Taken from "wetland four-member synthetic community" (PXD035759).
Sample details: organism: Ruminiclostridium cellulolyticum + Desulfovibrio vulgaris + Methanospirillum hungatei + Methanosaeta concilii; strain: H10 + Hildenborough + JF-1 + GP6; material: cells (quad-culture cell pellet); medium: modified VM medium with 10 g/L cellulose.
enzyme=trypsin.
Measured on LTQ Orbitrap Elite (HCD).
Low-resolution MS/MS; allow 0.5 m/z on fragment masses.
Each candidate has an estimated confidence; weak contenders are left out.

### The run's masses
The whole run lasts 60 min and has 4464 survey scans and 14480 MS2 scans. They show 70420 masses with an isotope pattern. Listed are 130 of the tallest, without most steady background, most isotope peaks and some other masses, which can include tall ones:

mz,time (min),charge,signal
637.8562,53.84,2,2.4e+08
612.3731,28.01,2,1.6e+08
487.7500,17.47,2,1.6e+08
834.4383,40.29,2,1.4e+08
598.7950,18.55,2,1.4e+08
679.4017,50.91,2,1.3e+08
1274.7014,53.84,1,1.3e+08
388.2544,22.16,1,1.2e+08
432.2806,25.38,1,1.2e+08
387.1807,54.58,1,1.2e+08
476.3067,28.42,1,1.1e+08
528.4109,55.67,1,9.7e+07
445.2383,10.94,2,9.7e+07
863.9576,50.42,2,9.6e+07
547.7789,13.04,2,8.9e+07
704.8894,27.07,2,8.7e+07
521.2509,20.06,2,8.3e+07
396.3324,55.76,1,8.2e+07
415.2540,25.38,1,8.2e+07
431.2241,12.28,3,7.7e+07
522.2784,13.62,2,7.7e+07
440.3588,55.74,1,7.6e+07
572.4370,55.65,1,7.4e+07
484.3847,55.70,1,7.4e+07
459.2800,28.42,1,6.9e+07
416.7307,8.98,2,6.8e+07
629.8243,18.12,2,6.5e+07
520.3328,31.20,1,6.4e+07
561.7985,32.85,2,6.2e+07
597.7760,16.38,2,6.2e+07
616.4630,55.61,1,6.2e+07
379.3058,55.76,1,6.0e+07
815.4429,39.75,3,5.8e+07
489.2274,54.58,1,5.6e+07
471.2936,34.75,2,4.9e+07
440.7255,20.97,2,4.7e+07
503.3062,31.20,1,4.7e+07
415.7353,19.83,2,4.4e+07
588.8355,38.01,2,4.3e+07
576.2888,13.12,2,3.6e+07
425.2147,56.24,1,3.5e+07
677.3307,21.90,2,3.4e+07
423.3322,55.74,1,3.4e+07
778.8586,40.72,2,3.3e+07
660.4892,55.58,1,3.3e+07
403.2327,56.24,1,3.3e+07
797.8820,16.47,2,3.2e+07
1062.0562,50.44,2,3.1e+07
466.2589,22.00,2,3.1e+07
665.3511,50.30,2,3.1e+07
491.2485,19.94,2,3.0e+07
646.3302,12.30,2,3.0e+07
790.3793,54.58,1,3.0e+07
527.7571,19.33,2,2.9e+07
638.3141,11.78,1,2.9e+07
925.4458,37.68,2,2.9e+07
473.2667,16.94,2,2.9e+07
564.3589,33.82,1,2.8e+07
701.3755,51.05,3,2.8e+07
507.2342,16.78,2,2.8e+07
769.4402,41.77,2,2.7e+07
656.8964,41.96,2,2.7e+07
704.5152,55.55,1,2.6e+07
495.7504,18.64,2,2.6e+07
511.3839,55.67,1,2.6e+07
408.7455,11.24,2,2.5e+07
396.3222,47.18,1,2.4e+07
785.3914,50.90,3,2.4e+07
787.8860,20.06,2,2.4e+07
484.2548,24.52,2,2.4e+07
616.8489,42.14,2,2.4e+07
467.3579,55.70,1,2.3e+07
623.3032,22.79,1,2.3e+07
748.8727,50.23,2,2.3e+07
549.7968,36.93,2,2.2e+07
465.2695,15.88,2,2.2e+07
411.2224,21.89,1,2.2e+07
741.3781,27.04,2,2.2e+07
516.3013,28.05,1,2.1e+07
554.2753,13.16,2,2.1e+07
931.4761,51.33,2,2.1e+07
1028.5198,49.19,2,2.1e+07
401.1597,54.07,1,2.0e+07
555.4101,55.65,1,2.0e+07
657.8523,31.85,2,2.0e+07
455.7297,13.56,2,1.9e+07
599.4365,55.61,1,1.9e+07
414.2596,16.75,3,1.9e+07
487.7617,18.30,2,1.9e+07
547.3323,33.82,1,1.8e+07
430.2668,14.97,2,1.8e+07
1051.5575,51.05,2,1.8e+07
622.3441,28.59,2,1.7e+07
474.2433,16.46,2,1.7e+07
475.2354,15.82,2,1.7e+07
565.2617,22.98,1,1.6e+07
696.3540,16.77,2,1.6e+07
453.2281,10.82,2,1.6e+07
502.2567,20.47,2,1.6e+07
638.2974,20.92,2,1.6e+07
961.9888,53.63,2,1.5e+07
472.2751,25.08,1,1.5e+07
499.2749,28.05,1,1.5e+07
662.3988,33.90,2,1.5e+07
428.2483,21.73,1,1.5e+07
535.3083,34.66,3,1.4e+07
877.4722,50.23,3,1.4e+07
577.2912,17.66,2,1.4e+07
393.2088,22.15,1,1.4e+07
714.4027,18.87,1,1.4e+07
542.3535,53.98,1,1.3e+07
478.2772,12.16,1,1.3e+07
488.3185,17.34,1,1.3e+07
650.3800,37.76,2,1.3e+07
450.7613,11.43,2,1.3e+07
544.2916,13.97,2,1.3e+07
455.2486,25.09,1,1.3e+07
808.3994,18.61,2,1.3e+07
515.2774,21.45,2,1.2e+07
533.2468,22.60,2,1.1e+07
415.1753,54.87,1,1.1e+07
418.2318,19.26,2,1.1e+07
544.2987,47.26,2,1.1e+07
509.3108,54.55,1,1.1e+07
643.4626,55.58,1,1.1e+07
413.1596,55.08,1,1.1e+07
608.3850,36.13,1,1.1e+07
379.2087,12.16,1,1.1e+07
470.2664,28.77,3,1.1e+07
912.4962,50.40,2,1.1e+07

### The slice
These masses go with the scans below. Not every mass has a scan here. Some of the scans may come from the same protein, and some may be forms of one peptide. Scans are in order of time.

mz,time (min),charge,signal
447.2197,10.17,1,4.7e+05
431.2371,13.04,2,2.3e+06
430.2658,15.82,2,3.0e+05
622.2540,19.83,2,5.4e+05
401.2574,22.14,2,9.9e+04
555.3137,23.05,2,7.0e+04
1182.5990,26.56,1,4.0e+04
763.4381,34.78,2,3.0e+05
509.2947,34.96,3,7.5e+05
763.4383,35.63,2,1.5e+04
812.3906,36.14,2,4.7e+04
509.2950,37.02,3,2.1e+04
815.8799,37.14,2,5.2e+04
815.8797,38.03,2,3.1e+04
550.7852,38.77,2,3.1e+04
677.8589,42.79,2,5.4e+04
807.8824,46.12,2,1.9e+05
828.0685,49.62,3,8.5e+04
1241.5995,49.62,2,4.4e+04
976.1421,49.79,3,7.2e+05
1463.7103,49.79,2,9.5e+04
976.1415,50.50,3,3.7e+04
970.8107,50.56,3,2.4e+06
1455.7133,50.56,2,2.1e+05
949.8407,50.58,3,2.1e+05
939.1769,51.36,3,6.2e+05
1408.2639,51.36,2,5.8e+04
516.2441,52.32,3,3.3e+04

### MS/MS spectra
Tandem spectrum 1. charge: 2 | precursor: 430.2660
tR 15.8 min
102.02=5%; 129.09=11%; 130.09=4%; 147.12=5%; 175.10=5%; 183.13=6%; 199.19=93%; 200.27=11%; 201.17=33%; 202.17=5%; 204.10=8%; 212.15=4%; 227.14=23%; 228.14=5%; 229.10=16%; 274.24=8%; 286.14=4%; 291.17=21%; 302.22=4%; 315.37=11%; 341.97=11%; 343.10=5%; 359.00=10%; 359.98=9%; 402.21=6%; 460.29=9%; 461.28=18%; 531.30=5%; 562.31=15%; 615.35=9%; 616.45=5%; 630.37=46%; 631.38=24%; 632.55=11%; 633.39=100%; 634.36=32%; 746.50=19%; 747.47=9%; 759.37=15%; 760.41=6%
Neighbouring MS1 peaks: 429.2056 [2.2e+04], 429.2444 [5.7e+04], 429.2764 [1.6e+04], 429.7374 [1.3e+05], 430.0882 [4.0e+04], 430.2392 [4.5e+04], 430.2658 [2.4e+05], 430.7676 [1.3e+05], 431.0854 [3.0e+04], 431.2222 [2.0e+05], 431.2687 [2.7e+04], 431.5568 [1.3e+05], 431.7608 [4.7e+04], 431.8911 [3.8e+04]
Proposed peptide: IIATGLSGK
Confidence in the match: near certain
Peak assignments:
  633.39 y7
  199.19 a2
  634.36 y7 iso1
  227.14 b2
  291.17 y3
  746.50 y8
  461.28 y5
  562.31 y6
  129.09 y1-H2O
  615.35 y7-H2O
  747.47 y8 iso1
  204.10 y2
  274.24 y3-NH3
  147.12 y1
  616.45 y7-H2O iso1

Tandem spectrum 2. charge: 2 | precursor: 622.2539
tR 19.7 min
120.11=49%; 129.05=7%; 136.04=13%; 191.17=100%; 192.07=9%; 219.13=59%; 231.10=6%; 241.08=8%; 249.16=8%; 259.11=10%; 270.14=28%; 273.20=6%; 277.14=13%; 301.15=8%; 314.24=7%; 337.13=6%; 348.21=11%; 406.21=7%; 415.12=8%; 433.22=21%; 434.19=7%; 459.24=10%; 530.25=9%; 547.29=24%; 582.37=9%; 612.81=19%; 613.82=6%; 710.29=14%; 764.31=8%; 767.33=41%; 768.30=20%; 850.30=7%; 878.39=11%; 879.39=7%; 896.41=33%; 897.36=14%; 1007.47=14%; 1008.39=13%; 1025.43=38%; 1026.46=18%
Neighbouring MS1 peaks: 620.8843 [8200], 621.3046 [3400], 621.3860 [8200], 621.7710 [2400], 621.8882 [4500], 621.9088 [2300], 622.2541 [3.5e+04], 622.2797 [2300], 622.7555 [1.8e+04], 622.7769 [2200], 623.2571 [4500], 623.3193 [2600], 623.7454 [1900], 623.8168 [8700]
Proposed peptide: AFEEGYNYHN
Confidence in the match: near certain
Peak assignments:
  191.17 a2
  219.13 b2
  120.11 F immonium
  767.33 y6
  1025.43 y8
  896.41 y7
  270.14 y2
  547.29 y4
  433.22 y3
  768.30 y6 iso1
  1026.46 y8 iso1
  710.29 y5
  897.36 y7 iso1
  1007.47 y8-H2O
  136.04 Y immonium
  878.39 y7-H2O
  348.21 b3
  459.24 b4-H2O
  530.25 y4-NH3
  415.12 y3-H2O
  434.19 y3 iso1

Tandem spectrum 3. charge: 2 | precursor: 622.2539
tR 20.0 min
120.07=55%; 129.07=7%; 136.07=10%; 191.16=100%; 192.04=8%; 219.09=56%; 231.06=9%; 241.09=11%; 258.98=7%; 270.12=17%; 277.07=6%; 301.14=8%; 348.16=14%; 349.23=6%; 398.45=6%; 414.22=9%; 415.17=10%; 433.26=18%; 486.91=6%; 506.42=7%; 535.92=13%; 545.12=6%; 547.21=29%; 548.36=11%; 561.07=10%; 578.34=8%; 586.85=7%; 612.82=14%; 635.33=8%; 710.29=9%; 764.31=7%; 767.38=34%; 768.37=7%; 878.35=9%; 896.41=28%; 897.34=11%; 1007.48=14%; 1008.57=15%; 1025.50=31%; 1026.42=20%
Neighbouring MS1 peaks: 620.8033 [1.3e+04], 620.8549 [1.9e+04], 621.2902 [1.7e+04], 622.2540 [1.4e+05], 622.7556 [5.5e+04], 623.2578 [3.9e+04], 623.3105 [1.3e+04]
Same precursor as scan 2 and at about the same time. Recurring here: scan 2's b3, y2, y3, y4, y5, y6, y7 and y8.
Proposed peptide: AFEEGYNYHN
Confidence in the match: near certain
Peak assignments:
  191.16 a2
  219.09 b2
  120.07 F immonium
  767.38 y6
  1025.50 y8
  547.21 y4
  896.41 y7
  1026.42 y8 iso1
  433.26 y3
  270.12 y2
  1007.48 y8-H2O
  348.16 b3
  548.36 y4 iso1
  897.34 y7 iso1
  136.07 Y immonium
  415.17 y3-H2O
  878.35 y7-H2O
  710.29 y5
  768.37 y6 iso1
  586.85 y9 2+

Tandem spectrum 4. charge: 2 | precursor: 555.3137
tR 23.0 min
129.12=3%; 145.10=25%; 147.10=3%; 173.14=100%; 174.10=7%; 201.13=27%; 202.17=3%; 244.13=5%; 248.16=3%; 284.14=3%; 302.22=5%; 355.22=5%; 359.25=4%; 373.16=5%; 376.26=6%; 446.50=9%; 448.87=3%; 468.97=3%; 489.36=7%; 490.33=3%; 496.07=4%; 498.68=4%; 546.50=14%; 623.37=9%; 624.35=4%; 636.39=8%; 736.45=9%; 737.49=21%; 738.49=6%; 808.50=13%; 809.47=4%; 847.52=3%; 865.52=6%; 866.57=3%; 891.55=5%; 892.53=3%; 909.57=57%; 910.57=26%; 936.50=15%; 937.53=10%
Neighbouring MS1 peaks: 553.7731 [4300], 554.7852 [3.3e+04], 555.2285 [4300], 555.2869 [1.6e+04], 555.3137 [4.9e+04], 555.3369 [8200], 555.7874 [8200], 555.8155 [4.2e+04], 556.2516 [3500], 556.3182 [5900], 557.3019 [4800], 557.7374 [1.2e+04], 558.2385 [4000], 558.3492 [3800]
Proposed peptide: TVTATFIQTK
Confidence in the match: near certain
Peak assignments:
  173.14 a2
  909.57 y8
  201.13 b2
  910.57 y8 iso1
  737.49 y6
  546.50 parent-H2O 2+
  808.50 y7
  446.50 y8-H2O 2+
  636.39 y5
  489.36 y4
  738.49 y6 iso1
  376.26 y3
  373.16 b4
  302.22 b3
  355.22 b4-H2O
  891.55 y8-H2O
  809.47 y7 iso1
  359.25 y3-NH3
  129.12 y1-H2O
  248.16 y2
  284.14 b3-H2O
  147.10 y1

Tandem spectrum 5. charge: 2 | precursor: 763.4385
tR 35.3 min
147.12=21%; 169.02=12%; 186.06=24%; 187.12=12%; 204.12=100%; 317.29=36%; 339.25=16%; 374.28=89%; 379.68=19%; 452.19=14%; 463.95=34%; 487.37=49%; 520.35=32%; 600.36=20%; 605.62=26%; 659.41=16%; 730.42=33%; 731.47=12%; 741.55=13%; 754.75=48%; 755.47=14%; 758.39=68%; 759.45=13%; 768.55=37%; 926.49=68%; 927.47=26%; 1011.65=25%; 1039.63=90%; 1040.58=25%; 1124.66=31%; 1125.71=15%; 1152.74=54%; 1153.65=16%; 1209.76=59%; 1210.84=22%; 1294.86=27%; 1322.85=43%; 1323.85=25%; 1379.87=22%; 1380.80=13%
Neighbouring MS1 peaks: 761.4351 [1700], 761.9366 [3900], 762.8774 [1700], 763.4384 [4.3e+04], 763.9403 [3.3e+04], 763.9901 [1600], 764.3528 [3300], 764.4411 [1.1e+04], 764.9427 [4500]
Proposed peptide: RASTENVPAIIGLGK
Confidence in the match: near certain
Peak assignments:
  204.12 y2
  1039.63 b10
  374.28 y4
  758.39 b7
  926.49 b9
  1209.76 b12
  1152.74 b11
  487.37 y5
  754.75 parent-H2O 2+
  1322.85 b13
  768.55 y8
  317.29 y3
  463.95 b9 2+
  520.35 b10 2+
  927.47 b9 iso1
  605.62 b12 2+
  1040.58 b10 iso1
  1011.65 a10
  1323.85 b13 iso1
  1379.87 b14
  1210.84 b12 iso1
  147.12 y1
  600.36 y6
  379.68 b7 2+
  659.41 b6
  1153.65 b11 iso1
  1380.80 b14 iso1
  759.45 b7 iso1

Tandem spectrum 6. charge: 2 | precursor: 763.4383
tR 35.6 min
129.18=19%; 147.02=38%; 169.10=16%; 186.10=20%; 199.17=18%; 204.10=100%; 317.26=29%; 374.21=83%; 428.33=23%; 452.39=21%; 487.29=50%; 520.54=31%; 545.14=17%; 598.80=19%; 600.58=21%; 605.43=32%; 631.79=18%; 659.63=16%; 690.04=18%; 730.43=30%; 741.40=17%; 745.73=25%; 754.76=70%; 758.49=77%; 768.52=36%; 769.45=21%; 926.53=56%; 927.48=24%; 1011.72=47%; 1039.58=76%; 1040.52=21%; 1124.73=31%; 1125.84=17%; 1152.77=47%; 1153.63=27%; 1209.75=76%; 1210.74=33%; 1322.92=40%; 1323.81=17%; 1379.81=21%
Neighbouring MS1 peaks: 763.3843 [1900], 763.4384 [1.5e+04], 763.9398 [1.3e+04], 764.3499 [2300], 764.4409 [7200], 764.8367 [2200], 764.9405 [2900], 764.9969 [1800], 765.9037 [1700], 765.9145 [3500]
Same precursor as scan 5 and at about the same time. Recurring here: scan 5's b14, y1, y2, y3, y4, y5, y6 and y8.
Proposed peptide: RASTENVPAIIGLGK
Confidence in the match: near certain
Peak assignments:
  204.10 y2
  374.21 y4
  758.49 b7
  1039.58 b10
  1209.75 b12
  754.76 parent-H2O 2+
  926.53 b9
  487.29 y5
  1152.77 b11
  1322.92 b13
  147.02 y1
  768.52 y8
  1210.74 b12 iso1
  605.43 b12 2+
  520.54 b10 2+
  317.26 y3
  1153.63 b11 iso1
  927.48 b9 iso1
  428.33 b8 2+
  1040.52 b10 iso1
  769.45 y8 iso1
  600.58 y6
  1379.81 b14
  186.10 y2-H2O
  129.18 a1 or y1-H2O
  1323.81 b13 iso1
  545.14 b5
  741.40 b7-NH3
  659.63 b6

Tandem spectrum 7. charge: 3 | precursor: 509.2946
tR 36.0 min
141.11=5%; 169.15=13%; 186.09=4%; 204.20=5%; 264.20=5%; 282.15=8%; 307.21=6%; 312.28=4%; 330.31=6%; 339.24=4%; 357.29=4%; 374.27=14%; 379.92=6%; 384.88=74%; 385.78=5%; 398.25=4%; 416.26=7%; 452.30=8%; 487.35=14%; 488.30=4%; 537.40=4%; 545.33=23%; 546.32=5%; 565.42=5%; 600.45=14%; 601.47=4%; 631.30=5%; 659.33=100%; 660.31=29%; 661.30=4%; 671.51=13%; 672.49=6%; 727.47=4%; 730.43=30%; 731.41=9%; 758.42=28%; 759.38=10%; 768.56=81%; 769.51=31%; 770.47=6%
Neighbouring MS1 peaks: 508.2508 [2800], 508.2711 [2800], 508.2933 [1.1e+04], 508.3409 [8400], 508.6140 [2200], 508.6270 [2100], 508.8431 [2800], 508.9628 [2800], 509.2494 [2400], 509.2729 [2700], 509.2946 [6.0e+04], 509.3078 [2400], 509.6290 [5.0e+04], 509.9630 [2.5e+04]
Same neutral mass as scan 6, at another charge and at about the same time. Recurring here: that scan's b5, b6, b7, y2, y4, y5, y6 and y8.
Proposed peptide: RASTENVPAIIGLGK
Confidence in the match: near certain
Peak assignments:
  659.33 b6
  768.56 y8
  384.88 y8 2+
  769.51 y8 iso1
  660.31 b6 iso1
  758.42 b7
  545.33 b5
  600.45 y6
  374.27 y4
  487.35 y5
  671.51 y7
  759.38 b7 iso1
  416.26 b4
  379.92 b7 2+
  672.49 y7 iso1
  330.31 b6 2+
  204.20 y2
  546.32 b5 iso1
  601.47 y6 iso1
  488.30 y5 iso1
  357.29 y4-NH3
  398.25 b4-H2O

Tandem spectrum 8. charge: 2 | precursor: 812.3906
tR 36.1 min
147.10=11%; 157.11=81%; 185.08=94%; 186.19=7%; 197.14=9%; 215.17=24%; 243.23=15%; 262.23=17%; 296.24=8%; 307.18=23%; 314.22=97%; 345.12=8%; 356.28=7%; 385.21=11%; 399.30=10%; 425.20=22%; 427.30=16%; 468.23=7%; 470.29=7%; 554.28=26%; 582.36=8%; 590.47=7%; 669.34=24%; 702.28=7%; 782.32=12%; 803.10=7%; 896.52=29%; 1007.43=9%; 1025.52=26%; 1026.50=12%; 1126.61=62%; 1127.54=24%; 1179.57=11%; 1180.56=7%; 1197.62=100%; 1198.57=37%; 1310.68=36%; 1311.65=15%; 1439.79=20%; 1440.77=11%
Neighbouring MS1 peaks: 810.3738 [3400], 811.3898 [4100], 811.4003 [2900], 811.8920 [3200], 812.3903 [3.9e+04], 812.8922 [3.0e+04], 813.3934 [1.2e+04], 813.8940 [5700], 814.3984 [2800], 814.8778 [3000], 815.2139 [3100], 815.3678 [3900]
Proposed peptide: AIEIATENLDEYN(deam)K
Confidence in the match: near certain
Peak assignments:
  1197.62 y10
  314.22 b3
  185.08 b2
  157.11 a2
  1126.61 y9
  1198.57 y10 iso1
  1310.68 y11
  896.52 y7
  1025.52 y8
  554.28 y4
  1127.54 y9 iso1
  669.34 y5
  425.20 y3
  1439.79 y12
  262.23 y2
  427.30 b4
  1311.65 y11 iso1
  782.32 y6
  1026.50 y8 iso1
  147.10 y1
  1440.77 y12 iso1
  1179.57 y10-H2O
  399.30 a4
  1007.43 y8-H2O
  582.36 b6-NH3
  296.24 b3-H2O
  590.47 y10-H2O 2+
  470.29 a5

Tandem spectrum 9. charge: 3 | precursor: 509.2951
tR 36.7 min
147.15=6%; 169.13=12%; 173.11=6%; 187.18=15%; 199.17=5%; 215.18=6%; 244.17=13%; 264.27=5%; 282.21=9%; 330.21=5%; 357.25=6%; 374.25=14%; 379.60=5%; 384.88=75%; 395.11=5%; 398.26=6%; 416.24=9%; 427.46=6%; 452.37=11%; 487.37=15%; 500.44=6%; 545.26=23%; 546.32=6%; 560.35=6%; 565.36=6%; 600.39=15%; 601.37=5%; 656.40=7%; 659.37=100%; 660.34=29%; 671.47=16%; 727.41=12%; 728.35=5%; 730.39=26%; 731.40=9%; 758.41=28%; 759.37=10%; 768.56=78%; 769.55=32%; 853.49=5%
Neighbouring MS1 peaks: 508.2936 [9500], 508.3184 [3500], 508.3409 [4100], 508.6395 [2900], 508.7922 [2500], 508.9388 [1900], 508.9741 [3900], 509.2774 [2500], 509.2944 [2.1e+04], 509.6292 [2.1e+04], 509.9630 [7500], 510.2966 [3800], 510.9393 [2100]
The same neutral mass as scan 5, at another charge. The peaks in common include scan 5's b6, b7, y1, y4, y5, y6 and y8.
Proposed peptide: RASTENVPAIIGLGK
Confidence in the match: near certain
Peak assignments:
  659.37 b6
  768.56 y8
  384.88 y8 2+
  769.55 y8 iso1
  660.34 b6 iso1
  758.41 b7
  545.26 b5
  671.47 y7
  487.37 y5
  187.18 y2-NH3
  600.39 y6
  374.25 y4
  244.17 y5 2+
  759.37 b7 iso1
  416.24 b4
  398.26 b4-H2O
  546.32 b5 iso1
  357.25 y4-NH3
  147.15 y1
  601.37 y6 iso1
  330.21 b6 2+

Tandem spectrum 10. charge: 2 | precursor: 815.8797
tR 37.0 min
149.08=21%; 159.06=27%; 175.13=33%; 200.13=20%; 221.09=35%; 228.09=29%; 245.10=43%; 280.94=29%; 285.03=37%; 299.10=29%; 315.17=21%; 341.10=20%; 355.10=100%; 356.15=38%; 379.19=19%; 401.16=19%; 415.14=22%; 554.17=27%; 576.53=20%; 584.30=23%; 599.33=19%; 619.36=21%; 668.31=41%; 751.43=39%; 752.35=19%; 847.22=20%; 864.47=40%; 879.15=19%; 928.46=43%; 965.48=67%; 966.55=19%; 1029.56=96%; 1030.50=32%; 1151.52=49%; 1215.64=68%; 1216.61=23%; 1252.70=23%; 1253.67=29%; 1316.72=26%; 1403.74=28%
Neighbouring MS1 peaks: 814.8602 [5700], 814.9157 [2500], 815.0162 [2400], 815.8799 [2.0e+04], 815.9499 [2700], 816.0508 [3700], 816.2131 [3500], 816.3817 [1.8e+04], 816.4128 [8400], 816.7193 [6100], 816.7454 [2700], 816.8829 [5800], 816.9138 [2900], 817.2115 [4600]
Proposed peptide: GGISTWTLM(ox)NSYER
Confidence in the match: near certain
Peak assignments:
  1029.56 y8
  1215.64 y9
  928.46 y7
  668.31 y5
  175.13 y1
  1030.50 y8 iso1
  228.09 b3
  1403.74 y11
  159.06 W immonium
  554.17 y4
  1316.72 y10
  584.30 b6-H2O
  1216.61 y9 iso1
  315.17 b4
  200.13 a3
  599.33 y9-H2O 2+

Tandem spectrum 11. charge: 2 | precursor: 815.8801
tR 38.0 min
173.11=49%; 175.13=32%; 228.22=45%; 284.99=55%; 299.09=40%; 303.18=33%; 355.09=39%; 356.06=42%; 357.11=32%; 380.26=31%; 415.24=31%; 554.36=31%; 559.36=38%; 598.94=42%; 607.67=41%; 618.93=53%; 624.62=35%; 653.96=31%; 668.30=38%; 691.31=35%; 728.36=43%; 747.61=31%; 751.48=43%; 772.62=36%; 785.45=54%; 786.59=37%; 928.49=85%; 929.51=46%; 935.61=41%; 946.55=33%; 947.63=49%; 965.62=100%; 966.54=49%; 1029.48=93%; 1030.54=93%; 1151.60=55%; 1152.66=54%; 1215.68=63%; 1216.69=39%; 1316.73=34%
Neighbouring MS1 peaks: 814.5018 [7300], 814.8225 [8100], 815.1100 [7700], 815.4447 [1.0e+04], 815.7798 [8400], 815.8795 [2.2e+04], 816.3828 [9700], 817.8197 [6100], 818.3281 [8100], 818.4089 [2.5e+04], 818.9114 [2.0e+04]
The same precursor as scan 10. Shared peaks include scan 10's b3, y1, y4, y5, y7, y8, y9 and y10.
Proposed peptide: GGISTWTLM(ox)NSYER
Confidence in the match: near certain
Peak assignments:
  1029.48 y8
  928.49 y7
  1215.68 y9
  929.51 y7 iso1
  228.22 b3
  1216.69 y9 iso1
  668.30 y5
  1316.73 y10
  175.13 y1
  554.36 y4

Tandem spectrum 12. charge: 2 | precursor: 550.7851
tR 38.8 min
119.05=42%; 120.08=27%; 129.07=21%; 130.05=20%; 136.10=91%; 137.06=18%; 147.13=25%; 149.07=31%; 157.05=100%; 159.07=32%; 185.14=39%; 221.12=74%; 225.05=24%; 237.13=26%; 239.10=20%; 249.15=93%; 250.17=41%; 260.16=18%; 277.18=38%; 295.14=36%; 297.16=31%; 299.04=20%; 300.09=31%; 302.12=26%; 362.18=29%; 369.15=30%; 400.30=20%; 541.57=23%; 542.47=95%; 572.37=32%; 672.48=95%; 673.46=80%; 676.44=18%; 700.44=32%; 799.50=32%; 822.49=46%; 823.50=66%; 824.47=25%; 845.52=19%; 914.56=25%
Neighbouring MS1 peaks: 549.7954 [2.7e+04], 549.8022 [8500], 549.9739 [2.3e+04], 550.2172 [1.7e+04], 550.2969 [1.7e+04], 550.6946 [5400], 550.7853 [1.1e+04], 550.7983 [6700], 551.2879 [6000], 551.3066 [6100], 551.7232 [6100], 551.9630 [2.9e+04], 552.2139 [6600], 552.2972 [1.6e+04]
Proposed peptide: WDVQFLHR
Confidence in the match: near certain
Peak assignments:
  157.05 y1-H2O
  700.44 y5
  799.50 y6
  572.37 y4
  302.12 b2
  914.56 y7
  541.57 parent-H2O 2+
  400.30 y6 2+
  676.44 b5

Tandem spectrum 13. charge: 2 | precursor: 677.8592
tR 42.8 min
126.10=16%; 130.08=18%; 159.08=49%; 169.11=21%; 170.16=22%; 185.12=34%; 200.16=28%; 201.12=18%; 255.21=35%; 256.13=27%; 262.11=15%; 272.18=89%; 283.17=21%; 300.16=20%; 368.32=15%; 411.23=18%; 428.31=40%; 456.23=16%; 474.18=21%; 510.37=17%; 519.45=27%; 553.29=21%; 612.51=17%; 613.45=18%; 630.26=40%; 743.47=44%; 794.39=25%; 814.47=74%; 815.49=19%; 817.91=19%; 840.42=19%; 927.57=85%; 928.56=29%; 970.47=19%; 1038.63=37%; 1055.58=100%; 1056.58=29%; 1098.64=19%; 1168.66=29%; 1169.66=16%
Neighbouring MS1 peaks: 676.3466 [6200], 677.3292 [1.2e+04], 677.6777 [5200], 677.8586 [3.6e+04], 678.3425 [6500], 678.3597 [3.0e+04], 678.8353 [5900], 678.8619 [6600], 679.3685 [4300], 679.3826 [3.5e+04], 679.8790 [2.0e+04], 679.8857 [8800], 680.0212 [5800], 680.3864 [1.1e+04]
Proposed peptide: WLQLAIRPDQD
Confidence in the match: near certain
Peak assignments:
  1055.58 y9
  272.18 a2
  927.57 y8
  814.47 y7
  743.47 y6
  428.31 b3
  630.26 y5
  1168.66 y10
  928.56 y8 iso1
  1056.58 y9 iso1
  519.45 y9-H2O 2+
  474.18 y4
  283.17 b2-NH3
  300.16 b2
  815.49 y7 iso1
  411.23 b3-NH3
  612.51 b5
  456.23 y4-H2O
  1169.66 y10 iso1
  262.11 y2

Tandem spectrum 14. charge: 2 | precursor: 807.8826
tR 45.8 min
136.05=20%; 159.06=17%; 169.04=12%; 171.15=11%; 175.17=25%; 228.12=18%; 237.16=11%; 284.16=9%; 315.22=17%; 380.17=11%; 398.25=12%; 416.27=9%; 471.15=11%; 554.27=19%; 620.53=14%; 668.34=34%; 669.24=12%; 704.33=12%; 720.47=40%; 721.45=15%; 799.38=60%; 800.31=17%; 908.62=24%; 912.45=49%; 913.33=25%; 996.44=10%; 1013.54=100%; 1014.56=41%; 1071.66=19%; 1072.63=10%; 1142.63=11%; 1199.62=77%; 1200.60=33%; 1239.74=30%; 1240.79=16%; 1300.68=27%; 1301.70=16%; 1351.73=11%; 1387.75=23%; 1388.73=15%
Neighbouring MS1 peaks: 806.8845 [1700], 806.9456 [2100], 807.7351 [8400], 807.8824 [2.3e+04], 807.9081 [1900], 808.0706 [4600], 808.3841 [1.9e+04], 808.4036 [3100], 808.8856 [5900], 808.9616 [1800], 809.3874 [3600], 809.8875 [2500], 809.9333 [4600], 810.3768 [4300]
Against scan 10, this peptide measures about 15.99 Da lighter. Recurring here: scan 10's b3, b4, y1, y4 and y5. Moved by the same mass: that scan's y7 to 912.45, y8 to 1013.54, y9 to 1199.62, y10 to 1300.68, y11 to 1387.75.
Proposed peptide: GGISTWTLMNSYER
Confidence in the match: near certain
Peak assignments:
  1013.54 y8
  1199.62 y9
  912.45 y7
  1014.56 y8 iso1
  668.34 y5
  1200.60 y9 iso1
  1300.68 y10
  913.33 y7 iso1
  175.17 y1
  1387.75 y11
  136.05 Y immonium
  554.27 y4
  228.12 b3
  159.06 W immonium
  315.22 b4
  1301.70 y10 iso1
  1388.73 y11 iso1
  669.24 y5 iso1
  398.25 b5-H2O
  996.44 y8-NH3
  416.27 b5

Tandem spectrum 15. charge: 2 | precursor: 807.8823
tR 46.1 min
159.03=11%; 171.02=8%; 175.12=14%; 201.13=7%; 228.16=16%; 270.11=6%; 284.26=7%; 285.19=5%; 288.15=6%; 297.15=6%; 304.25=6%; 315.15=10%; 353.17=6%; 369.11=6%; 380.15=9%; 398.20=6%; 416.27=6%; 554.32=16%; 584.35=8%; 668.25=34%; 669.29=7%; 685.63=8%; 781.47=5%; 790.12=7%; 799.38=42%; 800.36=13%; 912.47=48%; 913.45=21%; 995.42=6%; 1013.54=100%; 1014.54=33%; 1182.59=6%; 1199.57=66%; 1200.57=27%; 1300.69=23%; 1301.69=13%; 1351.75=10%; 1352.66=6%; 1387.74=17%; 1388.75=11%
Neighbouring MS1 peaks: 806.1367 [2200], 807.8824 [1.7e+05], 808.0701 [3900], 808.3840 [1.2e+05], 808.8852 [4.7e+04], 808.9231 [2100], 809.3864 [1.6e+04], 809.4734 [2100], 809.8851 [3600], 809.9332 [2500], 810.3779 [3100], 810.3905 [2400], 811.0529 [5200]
Same precursor as scan 14 and at about the same time. The peaks in common include scan 14's y1, y4, y5, y7, y8, y9, y10 and y11.
Proposed peptide: GGISTWTLMNSYER
Confidence in the match: near certain
Peak assignments:
  1013.54 y8
  1199.57 y9
  912.47 y7
  668.25 y5
  1014.54 y8 iso1
  1200.57 y9 iso1
  1300.69 y10
  913.45 y7 iso1
  1387.74 y11
  228.16 b3
  554.32 y4
  175.12 y1
  1301.69 y10 iso1
  159.03 W immonium
  1388.75 y11 iso1
  315.15 b4
  584.35 b6-H2O
  669.29 y5 iso1
  1182.59 y9-NH3
  297.15 b4-H2O
  398.20 b5-H2O
  416.27 b5
  995.42 y8-H2O
  304.25 y2
  781.47 y6-H2O

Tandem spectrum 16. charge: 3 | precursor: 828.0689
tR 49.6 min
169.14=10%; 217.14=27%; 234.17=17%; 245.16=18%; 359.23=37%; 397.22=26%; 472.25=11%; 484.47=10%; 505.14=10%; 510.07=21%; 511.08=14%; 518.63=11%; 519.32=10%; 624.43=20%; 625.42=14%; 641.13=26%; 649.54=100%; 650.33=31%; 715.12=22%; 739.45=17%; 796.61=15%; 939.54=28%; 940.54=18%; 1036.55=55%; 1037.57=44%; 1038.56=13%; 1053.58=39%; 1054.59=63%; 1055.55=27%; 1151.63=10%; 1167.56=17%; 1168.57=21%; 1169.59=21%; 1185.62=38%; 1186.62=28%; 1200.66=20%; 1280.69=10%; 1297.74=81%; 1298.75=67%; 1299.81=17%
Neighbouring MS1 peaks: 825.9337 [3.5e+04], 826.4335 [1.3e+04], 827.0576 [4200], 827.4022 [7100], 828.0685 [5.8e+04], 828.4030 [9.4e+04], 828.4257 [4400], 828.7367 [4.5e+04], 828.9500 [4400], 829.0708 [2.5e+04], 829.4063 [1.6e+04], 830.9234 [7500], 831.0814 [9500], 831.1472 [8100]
Proposed peptide: VPVTNIGDNGSMPFNISNDIYSK
Confidence in the match: near certain
Peak assignments:
  649.54 y11 2+
  1297.74 y11
  1298.75 y11 iso1
  1054.59 b11
  1036.55 y9-NH3 or b11-H2O
  1053.58 y9
  1185.62 b12
  1186.62 b12 iso1
  939.54 y8
  1055.55 b11 iso1
  217.14 y2-NH3
  397.22 y3
  715.12 y12 2+
  1168.57 b22 2+ or b12-NH3
  1200.66 y10
  624.43 b6
  940.54 y8 iso1
  234.17 y2
  739.45 y6
  1167.56 b12-H2O
  796.61 b8
  625.42 y5
  484.47 b10 2+
  169.14 a2
  1280.69 y11-NH3

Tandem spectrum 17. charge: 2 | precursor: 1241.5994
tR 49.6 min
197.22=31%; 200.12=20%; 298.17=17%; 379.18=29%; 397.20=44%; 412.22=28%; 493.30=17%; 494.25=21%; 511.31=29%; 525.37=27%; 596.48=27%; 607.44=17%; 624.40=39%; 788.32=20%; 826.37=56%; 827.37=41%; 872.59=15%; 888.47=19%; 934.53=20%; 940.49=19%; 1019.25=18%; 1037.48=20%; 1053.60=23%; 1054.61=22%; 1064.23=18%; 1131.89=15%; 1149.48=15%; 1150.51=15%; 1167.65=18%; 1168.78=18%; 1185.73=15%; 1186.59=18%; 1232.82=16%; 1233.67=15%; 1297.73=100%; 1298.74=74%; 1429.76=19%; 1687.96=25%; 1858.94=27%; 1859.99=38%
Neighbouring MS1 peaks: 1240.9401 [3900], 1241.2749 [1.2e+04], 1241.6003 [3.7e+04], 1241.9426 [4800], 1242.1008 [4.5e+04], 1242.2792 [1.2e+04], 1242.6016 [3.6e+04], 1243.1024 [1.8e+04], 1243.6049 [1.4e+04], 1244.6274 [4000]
Same neutral mass as scan 16, in a different charge state and at about the same time. The peaks in common include scan 16's b6, b11, b12, y3, y9 and y11.
Proposed peptide: VPVTNIGDNGSMPFNISNDIYSK
Confidence in the match: very likely
Peak assignments:
  1297.73 y11
  1298.74 y11 iso1
  826.37 y7
  397.20 y3
  624.40 b6
  1859.99 y17 iso1
  197.22 b2
  511.31 b5
  379.18 y3-H2O or b4-H2O
  596.48 a6
  1858.94 y17
  1053.60 y9
  1054.61 b11
  494.25 b5-NH3
  1037.48 b11-NH3
  1429.76 b14
  1167.65 b12-H2O
  607.44 b6-NH3
  493.30 b5-H2O or y4-NH3
  1232.82 parent-H2O 2+
  1185.73 b12

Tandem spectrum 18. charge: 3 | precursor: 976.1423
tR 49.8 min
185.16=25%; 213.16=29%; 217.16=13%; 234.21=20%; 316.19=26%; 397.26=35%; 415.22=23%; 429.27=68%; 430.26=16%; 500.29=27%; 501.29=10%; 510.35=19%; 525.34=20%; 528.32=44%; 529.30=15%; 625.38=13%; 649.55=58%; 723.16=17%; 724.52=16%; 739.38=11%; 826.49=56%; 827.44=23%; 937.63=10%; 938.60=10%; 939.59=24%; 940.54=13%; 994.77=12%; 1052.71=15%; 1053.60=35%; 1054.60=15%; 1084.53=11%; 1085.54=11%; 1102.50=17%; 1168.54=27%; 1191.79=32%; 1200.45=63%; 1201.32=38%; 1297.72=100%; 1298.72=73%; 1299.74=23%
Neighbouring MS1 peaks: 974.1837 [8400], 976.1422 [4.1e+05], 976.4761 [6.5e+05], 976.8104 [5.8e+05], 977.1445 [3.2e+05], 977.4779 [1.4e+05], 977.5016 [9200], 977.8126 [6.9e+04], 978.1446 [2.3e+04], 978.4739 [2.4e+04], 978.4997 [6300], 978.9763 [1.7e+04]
Relative to scan 16, this peptide measures about 444.22 Da heavier. The peaks in common include that scan's y2, y3, y6, y9, y11 and y11 2+.
Proposed peptide: IVTDVPVTNIGDNGSM(ox)PFNISNDIYSK
Confidence in the match: near certain
Peak assignments:
  1297.72 y11
  1298.72 y11 iso1
  429.27 b4
  1200.45 y22 2+ or y10
  649.55 y11 2+
  826.49 y7
  528.32 b5
  397.26 y3
  1053.60 y9
  213.16 b2
  185.16 a2
  939.59 b9 or y8
  827.44 y7 iso1
  234.21 y2
  510.35 y4
  1102.50 y20 2+
  723.16 y12 2+
  430.26 b4 iso1
  724.52 b7
  1052.71 b10
  529.30 b5 iso1
  1054.60 y9 iso1
  217.16 y2-NH3
  625.38 y5 or b6
  994.77 b19 2+ or y18 2+
  1085.54 b21-H2O 2+
  739.38 y6
  937.63 b18 2+

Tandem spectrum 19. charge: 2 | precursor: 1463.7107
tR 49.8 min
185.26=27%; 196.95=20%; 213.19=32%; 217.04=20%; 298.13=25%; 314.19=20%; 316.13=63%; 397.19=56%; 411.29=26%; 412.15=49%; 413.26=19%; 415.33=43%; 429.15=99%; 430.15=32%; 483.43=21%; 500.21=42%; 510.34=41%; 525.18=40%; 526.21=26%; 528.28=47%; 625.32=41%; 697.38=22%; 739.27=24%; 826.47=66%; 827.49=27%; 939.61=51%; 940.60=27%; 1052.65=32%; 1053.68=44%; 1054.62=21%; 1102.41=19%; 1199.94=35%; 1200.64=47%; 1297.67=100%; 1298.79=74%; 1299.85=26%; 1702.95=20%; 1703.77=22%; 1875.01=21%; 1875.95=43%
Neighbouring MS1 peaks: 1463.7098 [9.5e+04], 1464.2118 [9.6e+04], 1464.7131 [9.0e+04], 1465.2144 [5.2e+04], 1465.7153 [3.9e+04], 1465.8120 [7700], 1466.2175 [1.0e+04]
Same neutral mass as scan 18, at another charge and at about the same time. Shared peaks include scan 18's b10, y3, y4, y6, y7, y9, y11 and y20 2+.
Proposed peptide: IVTDVPVTNIGDNGSM(ox)PFNISNDIYSK
Confidence in the match: near certain
Peak assignments:
  1297.67 y11
  429.15 b4
  1298.79 y11 iso1
  826.47 y7
  397.19 y3
  939.61 y8 or b9
  528.28 b5
  1200.64 y10
  1053.68 y9
  625.32 y5
  510.34 y4
  1199.94 y22 2+
  1052.65 b10
  213.19 b2
  430.15 b4 iso1
  185.26 a2
  827.49 y7 iso1
  411.29 b4-H2O
  739.27 y6
  1703.77 y15 iso1
  1875.01 y17
  1054.62 y9 iso1
  314.19 b3
  1702.95 y15
  1102.41 y20 2+

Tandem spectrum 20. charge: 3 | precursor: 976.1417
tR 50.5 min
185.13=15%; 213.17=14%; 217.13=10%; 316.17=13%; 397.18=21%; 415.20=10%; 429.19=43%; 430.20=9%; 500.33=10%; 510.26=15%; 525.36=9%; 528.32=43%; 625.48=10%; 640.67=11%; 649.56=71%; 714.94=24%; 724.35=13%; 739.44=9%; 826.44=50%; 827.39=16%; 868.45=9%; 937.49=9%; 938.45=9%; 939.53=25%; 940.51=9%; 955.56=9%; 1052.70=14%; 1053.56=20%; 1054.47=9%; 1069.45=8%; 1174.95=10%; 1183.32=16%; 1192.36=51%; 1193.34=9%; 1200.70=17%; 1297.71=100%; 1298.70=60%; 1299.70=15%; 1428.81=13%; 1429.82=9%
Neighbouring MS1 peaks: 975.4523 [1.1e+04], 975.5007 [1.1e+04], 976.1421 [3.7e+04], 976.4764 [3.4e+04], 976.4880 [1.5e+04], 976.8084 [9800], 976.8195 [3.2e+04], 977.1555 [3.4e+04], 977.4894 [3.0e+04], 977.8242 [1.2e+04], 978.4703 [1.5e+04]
The same precursor as scan 18. Shared peaks include that scan's b18 2+, y3, y4, y6, y7, y9, y11 and y11 2+.
Proposed peptide: IVTDVPVTNIGDNGSM(ox)PFNISNDIYSK
Confidence in the match: near certain
Peak assignments:
  1297.71 y11
  649.56 y11 2+
  1298.70 y11 iso1
  826.44 y7
  528.32 b5
  429.19 b4
  939.53 y8 or b9
  397.18 y3
  1053.56 y9
  1200.70 y10
  827.39 y7 iso1
  185.13 a2
  510.26 y4
  213.17 b2
  1052.70 b10
  724.35 b7
  217.13 y2-NH3
  625.48 b6 or y5
  500.33 a5
  937.49 b18 2+
  739.44 y6
  1054.47 y9 iso1
  430.20 b4 iso1

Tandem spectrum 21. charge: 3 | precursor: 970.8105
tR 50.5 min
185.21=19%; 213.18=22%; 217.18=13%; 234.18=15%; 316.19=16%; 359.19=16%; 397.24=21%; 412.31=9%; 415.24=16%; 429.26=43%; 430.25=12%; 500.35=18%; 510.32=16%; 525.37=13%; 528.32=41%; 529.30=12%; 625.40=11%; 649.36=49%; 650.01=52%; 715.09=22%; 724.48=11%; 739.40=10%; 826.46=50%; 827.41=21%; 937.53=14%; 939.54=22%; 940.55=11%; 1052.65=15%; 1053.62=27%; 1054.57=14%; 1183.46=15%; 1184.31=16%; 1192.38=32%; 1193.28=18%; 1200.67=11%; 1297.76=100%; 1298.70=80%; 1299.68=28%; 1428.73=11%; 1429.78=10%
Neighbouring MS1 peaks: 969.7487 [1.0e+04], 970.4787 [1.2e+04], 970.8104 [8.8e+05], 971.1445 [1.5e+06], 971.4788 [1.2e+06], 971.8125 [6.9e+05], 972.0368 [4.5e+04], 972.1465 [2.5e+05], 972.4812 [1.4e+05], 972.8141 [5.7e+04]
Relative to scan 20, the neutral mass is about 15.99 Da lighter. Shared peaks include scan 20's y3, y4, y6, y7, y9, y10, y11 and y11 2+.
Proposed peptide: IVTDVPVTNIGDNGSMPFNISNDIYSK
Confidence in the match: near certain
Peak assignments:
  1297.76 y11
  1298.70 y11 iso1
  826.46 y7
  649.36 y11 2+
  429.26 b4
  528.32 b5
  1192.38 y22 2+
  1053.62 y9
  939.54 y8 or b9
  213.18 b2
  715.09 y12 2+
  827.41 y7 iso1
  397.24 y3
  185.21 a2
  500.35 a5
  510.32 y4
  1052.65 b10
  234.18 y2
  1054.57 y9 iso1
  217.18 y2-NH3
  529.30 b5 iso1
  430.25 b4 iso1
  1200.67 y10
  625.40 b6 or y5
  724.48 b7
  1428.73 y12
  1429.78 y12 iso1
  739.40 y6

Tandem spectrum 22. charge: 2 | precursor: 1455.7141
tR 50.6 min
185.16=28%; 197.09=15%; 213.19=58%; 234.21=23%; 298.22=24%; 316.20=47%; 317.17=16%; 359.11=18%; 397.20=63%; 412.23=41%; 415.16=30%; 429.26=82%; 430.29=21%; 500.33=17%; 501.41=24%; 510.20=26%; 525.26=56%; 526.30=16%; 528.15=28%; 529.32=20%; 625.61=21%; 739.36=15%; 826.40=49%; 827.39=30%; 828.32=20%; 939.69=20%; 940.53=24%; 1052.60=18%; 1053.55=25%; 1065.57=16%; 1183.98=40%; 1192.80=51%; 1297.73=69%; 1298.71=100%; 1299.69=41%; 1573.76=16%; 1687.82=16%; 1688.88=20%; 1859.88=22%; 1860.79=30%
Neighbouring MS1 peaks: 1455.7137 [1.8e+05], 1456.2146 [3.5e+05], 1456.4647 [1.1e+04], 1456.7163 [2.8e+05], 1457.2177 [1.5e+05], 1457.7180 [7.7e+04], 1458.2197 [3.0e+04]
The same neutral mass as scan 21, at another charge and at about the same time. Shared peaks include scan 21's b5, b10, y2, y3, y6, y7, y9 and y11.
Proposed peptide: IVTDVPVTNIGDNGSMPFNISNDIYSK
Confidence in the match: near certain
Peak assignments:
  429.26 b4
  1297.73 y11
  397.20 y3
  213.19 b2
  826.40 y7
  827.39 y7 iso1
  185.16 a2
  528.15 b5
  510.20 y4 or b5-H2O
  1053.55 y9
  234.21 y2
  430.29 b4 iso1
  939.69 y8 or b9
  1052.60 b10
  500.33 a5
  739.36 y6

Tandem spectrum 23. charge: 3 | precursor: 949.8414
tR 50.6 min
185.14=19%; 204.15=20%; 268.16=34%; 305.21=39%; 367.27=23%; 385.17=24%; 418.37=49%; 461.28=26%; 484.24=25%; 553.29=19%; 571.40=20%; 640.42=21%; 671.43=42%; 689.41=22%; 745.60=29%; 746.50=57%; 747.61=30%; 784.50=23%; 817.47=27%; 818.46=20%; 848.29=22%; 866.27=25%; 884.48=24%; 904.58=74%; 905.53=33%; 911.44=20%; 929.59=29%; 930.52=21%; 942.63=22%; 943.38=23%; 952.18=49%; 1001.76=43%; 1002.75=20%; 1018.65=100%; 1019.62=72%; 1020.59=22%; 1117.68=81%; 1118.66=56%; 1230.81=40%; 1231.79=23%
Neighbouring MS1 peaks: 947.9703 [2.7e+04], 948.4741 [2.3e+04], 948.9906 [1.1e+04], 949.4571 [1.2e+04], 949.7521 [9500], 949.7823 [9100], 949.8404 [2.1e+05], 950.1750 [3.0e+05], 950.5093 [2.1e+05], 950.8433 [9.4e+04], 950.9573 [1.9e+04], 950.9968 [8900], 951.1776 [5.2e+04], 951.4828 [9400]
Proposed peptide: IATVVSSSTTPINW(diox)QLVNSAGTAVLTGK
Confidence in the match: likely
Peak assignments:
  1018.65 y11
  1117.68 y12
  904.58 y10
  1019.62 y11 iso1
  746.50 y8
  1118.66 y12 iso1
  418.37 y4
  1001.76 y19 2+
  1230.81 y13
  305.21 y3
  268.16 b3-H2O
  905.53 y10 iso1
  747.61 y8 iso1
  929.59 b10-H2O
  745.60 b14 2+ or b8
  817.47 y9
  484.24 b5
  866.27 b16 2+
  385.17 b4
  1231.79 y13 iso1
  367.27 b4-H2O
  689.41 y7
  640.42 b7-H2O
  930.52 b10-H2O iso1
  204.15 y2
  571.40 b6
  553.29 b6-H2O
  185.14 b2

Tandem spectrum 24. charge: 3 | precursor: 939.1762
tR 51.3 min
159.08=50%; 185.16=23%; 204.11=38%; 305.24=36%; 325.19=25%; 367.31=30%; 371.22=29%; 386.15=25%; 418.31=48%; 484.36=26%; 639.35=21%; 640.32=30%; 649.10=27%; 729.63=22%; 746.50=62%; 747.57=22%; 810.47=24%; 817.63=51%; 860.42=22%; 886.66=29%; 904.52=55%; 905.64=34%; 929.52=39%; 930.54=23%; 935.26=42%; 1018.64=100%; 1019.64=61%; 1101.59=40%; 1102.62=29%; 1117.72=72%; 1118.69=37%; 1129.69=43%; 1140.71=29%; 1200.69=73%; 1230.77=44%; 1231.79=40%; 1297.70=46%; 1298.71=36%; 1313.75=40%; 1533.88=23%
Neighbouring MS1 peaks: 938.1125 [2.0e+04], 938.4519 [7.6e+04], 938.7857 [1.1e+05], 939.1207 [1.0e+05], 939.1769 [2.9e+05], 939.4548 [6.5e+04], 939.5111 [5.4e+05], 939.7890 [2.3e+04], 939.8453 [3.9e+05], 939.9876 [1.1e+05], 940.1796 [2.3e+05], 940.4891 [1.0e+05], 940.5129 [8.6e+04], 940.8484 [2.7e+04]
Proposed peptide: IATVVSSSTTPINWQLVNSAGTAVLTGK
Confidence in the match: very likely
Peak assignments:
  1018.64 y11
  1117.72 y12
  746.50 y8
  1019.64 y11 iso1
  904.52 y10
  817.63 y9
  159.08 W immonium
  418.31 y4
  1297.70 b26-H2O 2+
  1230.77 y13
  1129.69 a12
  935.26 y18 2+
  1231.79 y13 iso1
  929.52 b10-H2O
  204.11 y2
  1118.69 y12 iso1
  305.24 y3
  905.64 y10 iso1
  367.31 b4-H2O
  640.32 b7-H2O
  1140.71 b12-NH3
  886.66 y17 2+
  484.36 b5
  185.16 b2
  930.54 b10-H2O iso1
  729.63 b14 2+
  747.57 y8 iso1

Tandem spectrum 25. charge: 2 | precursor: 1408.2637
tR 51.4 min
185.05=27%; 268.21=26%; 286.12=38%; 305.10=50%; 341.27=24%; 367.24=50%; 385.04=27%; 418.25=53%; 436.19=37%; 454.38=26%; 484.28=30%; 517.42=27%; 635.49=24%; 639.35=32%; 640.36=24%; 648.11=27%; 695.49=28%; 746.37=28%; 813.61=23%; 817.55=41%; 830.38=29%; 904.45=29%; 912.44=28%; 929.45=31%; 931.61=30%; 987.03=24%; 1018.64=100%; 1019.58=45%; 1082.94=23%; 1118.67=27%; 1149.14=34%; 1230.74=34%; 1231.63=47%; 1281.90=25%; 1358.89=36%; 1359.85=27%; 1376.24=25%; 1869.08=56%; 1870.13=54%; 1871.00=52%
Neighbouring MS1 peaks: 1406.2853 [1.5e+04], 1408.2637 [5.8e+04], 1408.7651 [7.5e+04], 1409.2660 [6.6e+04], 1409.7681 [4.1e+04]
The same neutral mass as scan 24, in a different charge state and at about the same time. Shared peaks include scan 24's b5, y3, y4, y8, y9, y10, y11 and y13.
Proposed peptide: IATVVSSSTTPINWQLVNSAGTAVLTGK
Confidence in the match: near certain
Peak assignments:
  1018.64 y11
  1869.08 y18
  1870.13 y18 iso1
  418.25 y4
  305.10 y3
  367.24 b4-H2O
  1019.58 y11 iso1
  817.55 y9
  286.12 b3
  1358.89 y14
  1230.74 y13
  929.45 b10-H2O
  484.28 b5
  830.38 y16 2+
  904.45 y10
  746.37 y8
  185.05 b2
  517.42 y5
  385.04 b4
  1359.85 y14 iso1
  268.21 b3-H2O

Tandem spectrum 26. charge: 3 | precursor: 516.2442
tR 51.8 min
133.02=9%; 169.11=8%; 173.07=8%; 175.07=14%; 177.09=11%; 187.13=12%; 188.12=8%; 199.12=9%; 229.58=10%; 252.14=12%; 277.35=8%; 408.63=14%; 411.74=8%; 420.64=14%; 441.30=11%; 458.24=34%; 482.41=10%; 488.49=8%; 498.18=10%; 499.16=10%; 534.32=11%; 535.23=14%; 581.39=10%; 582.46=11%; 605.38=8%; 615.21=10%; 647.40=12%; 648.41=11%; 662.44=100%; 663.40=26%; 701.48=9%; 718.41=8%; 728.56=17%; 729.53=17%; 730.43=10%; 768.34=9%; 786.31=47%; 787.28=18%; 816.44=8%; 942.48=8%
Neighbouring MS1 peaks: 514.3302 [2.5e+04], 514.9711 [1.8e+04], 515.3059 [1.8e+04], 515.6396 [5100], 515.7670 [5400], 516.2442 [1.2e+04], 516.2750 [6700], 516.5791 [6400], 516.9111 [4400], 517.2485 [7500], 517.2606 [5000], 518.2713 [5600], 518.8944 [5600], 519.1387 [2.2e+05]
Proposed peptide: NHTFDNGVGFPWR
Confidence in the match: near certain
Peak assignments:
  662.44 y5
  786.31 b7
  458.24 y3
  663.40 y5 iso1
  787.28 b7 iso1
  175.07 y1
  252.14 b2
  441.30 y3-NH3
  177.09 b3 2+
  615.21 b5
  229.58 y3 2+
  768.34 b7-H2O
  605.38 y4
  942.48 b9

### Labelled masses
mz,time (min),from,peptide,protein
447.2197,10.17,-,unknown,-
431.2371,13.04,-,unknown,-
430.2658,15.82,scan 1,IIATGLSGK,Photosynthesis system II assembly factor Ycf48/Hcf136-like domain-containing protein (B8I780)
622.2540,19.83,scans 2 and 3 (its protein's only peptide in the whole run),AFEEGYNYHN,Pyruvate ferredoxin/flavodoxin oxidoreductase (B8I7C4) (rests on one peptide)
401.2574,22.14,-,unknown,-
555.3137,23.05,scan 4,TVTATFIQTK,Endoglucanase (B8I5I9)
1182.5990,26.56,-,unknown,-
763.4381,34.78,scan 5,RASTENVPAIIGLGK,iscS
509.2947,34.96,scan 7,RASTENVPAIIGLGK,iscS
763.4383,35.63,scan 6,RASTENVPAIIGLGK,iscS
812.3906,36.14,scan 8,AIEIATENLDEYN(deam)K,iscS
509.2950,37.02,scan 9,RASTENVPAIIGLGK,iscS
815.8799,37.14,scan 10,GGISTWTLM(ox)NSYER,Endoglucanase (B8I5I9)
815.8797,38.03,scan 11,GGISTWTLM(ox)NSYER,Endoglucanase (B8I5I9)
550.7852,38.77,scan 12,WDVQFLHR,Endoglucanase (B8I5I9)
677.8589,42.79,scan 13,WLQLAIRPDQD,Endoglucanase (B8I5I9)
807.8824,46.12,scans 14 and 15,GGISTWTLMNSYER,Endoglucanase (B8I5I9)
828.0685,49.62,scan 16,VPVTNIGDNGSMPFNISNDIYSK,Endoglucanase (B8I5I9)
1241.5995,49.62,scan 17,VPVTNIGDNGSMPFNISNDIYSK,Endoglucanase (B8I5I9)
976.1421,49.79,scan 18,IVTDVPVTNIGDNGSM(ox)PFNISNDIYSK,Endoglucanase (B8I5I9)
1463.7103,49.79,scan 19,IVTDVPVTNIGDNGSM(ox)PFNISNDIYSK,Endoglucanase (B8I5I9)
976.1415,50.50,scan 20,IVTDVPVTNIGDNGSM(ox)PFNISNDIYSK,Endoglucanase (B8I5I9)
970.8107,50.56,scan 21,IVTDVPVTNIGDNGSMPFNISNDIYSK,Endoglucanase (B8I5I9)
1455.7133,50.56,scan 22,IVTDVPVTNIGDNGSMPFNISNDIYSK,Endoglucanase (B8I5I9)
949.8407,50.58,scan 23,IATVVSSSTTPINW(diox)QLVNSAGTAVLTGK (uncertain),"Endoglucanase (B8I5I9), if the peptide is right"
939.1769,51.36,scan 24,IATVVSSSTTPINWQLVNSAGTAVLTGK,Endoglucanase (B8I5I9)
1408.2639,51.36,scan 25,IATVVSSSTTPINWQLVNSAGTAVLTGK,Endoglucanase (B8I5I9)
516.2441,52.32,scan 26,NHTFDNGVGFPWR,Endoglucanase (B8I5I9)

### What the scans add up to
- Scans 4, 10, 11, 12, 13, 14, 15, 16, 17, 18, 19, 20, 21, 22, 24, 25 and 26: 8 peptides of Endoglucanase (Ccel_2392, B8I5I9). These scans cover residues 40-52, 87-94, 151-160, 232-259, 290-316, 388-401 and 465-475 of its 874 residues. Scan 23 may belong here too.
- Scans 5, 6, 7, 8 and 9: 2 peptides of Cysteine desulfurase IscS (iscS, B8I3D7). These scans cover residues 236-264 of its 393 residues.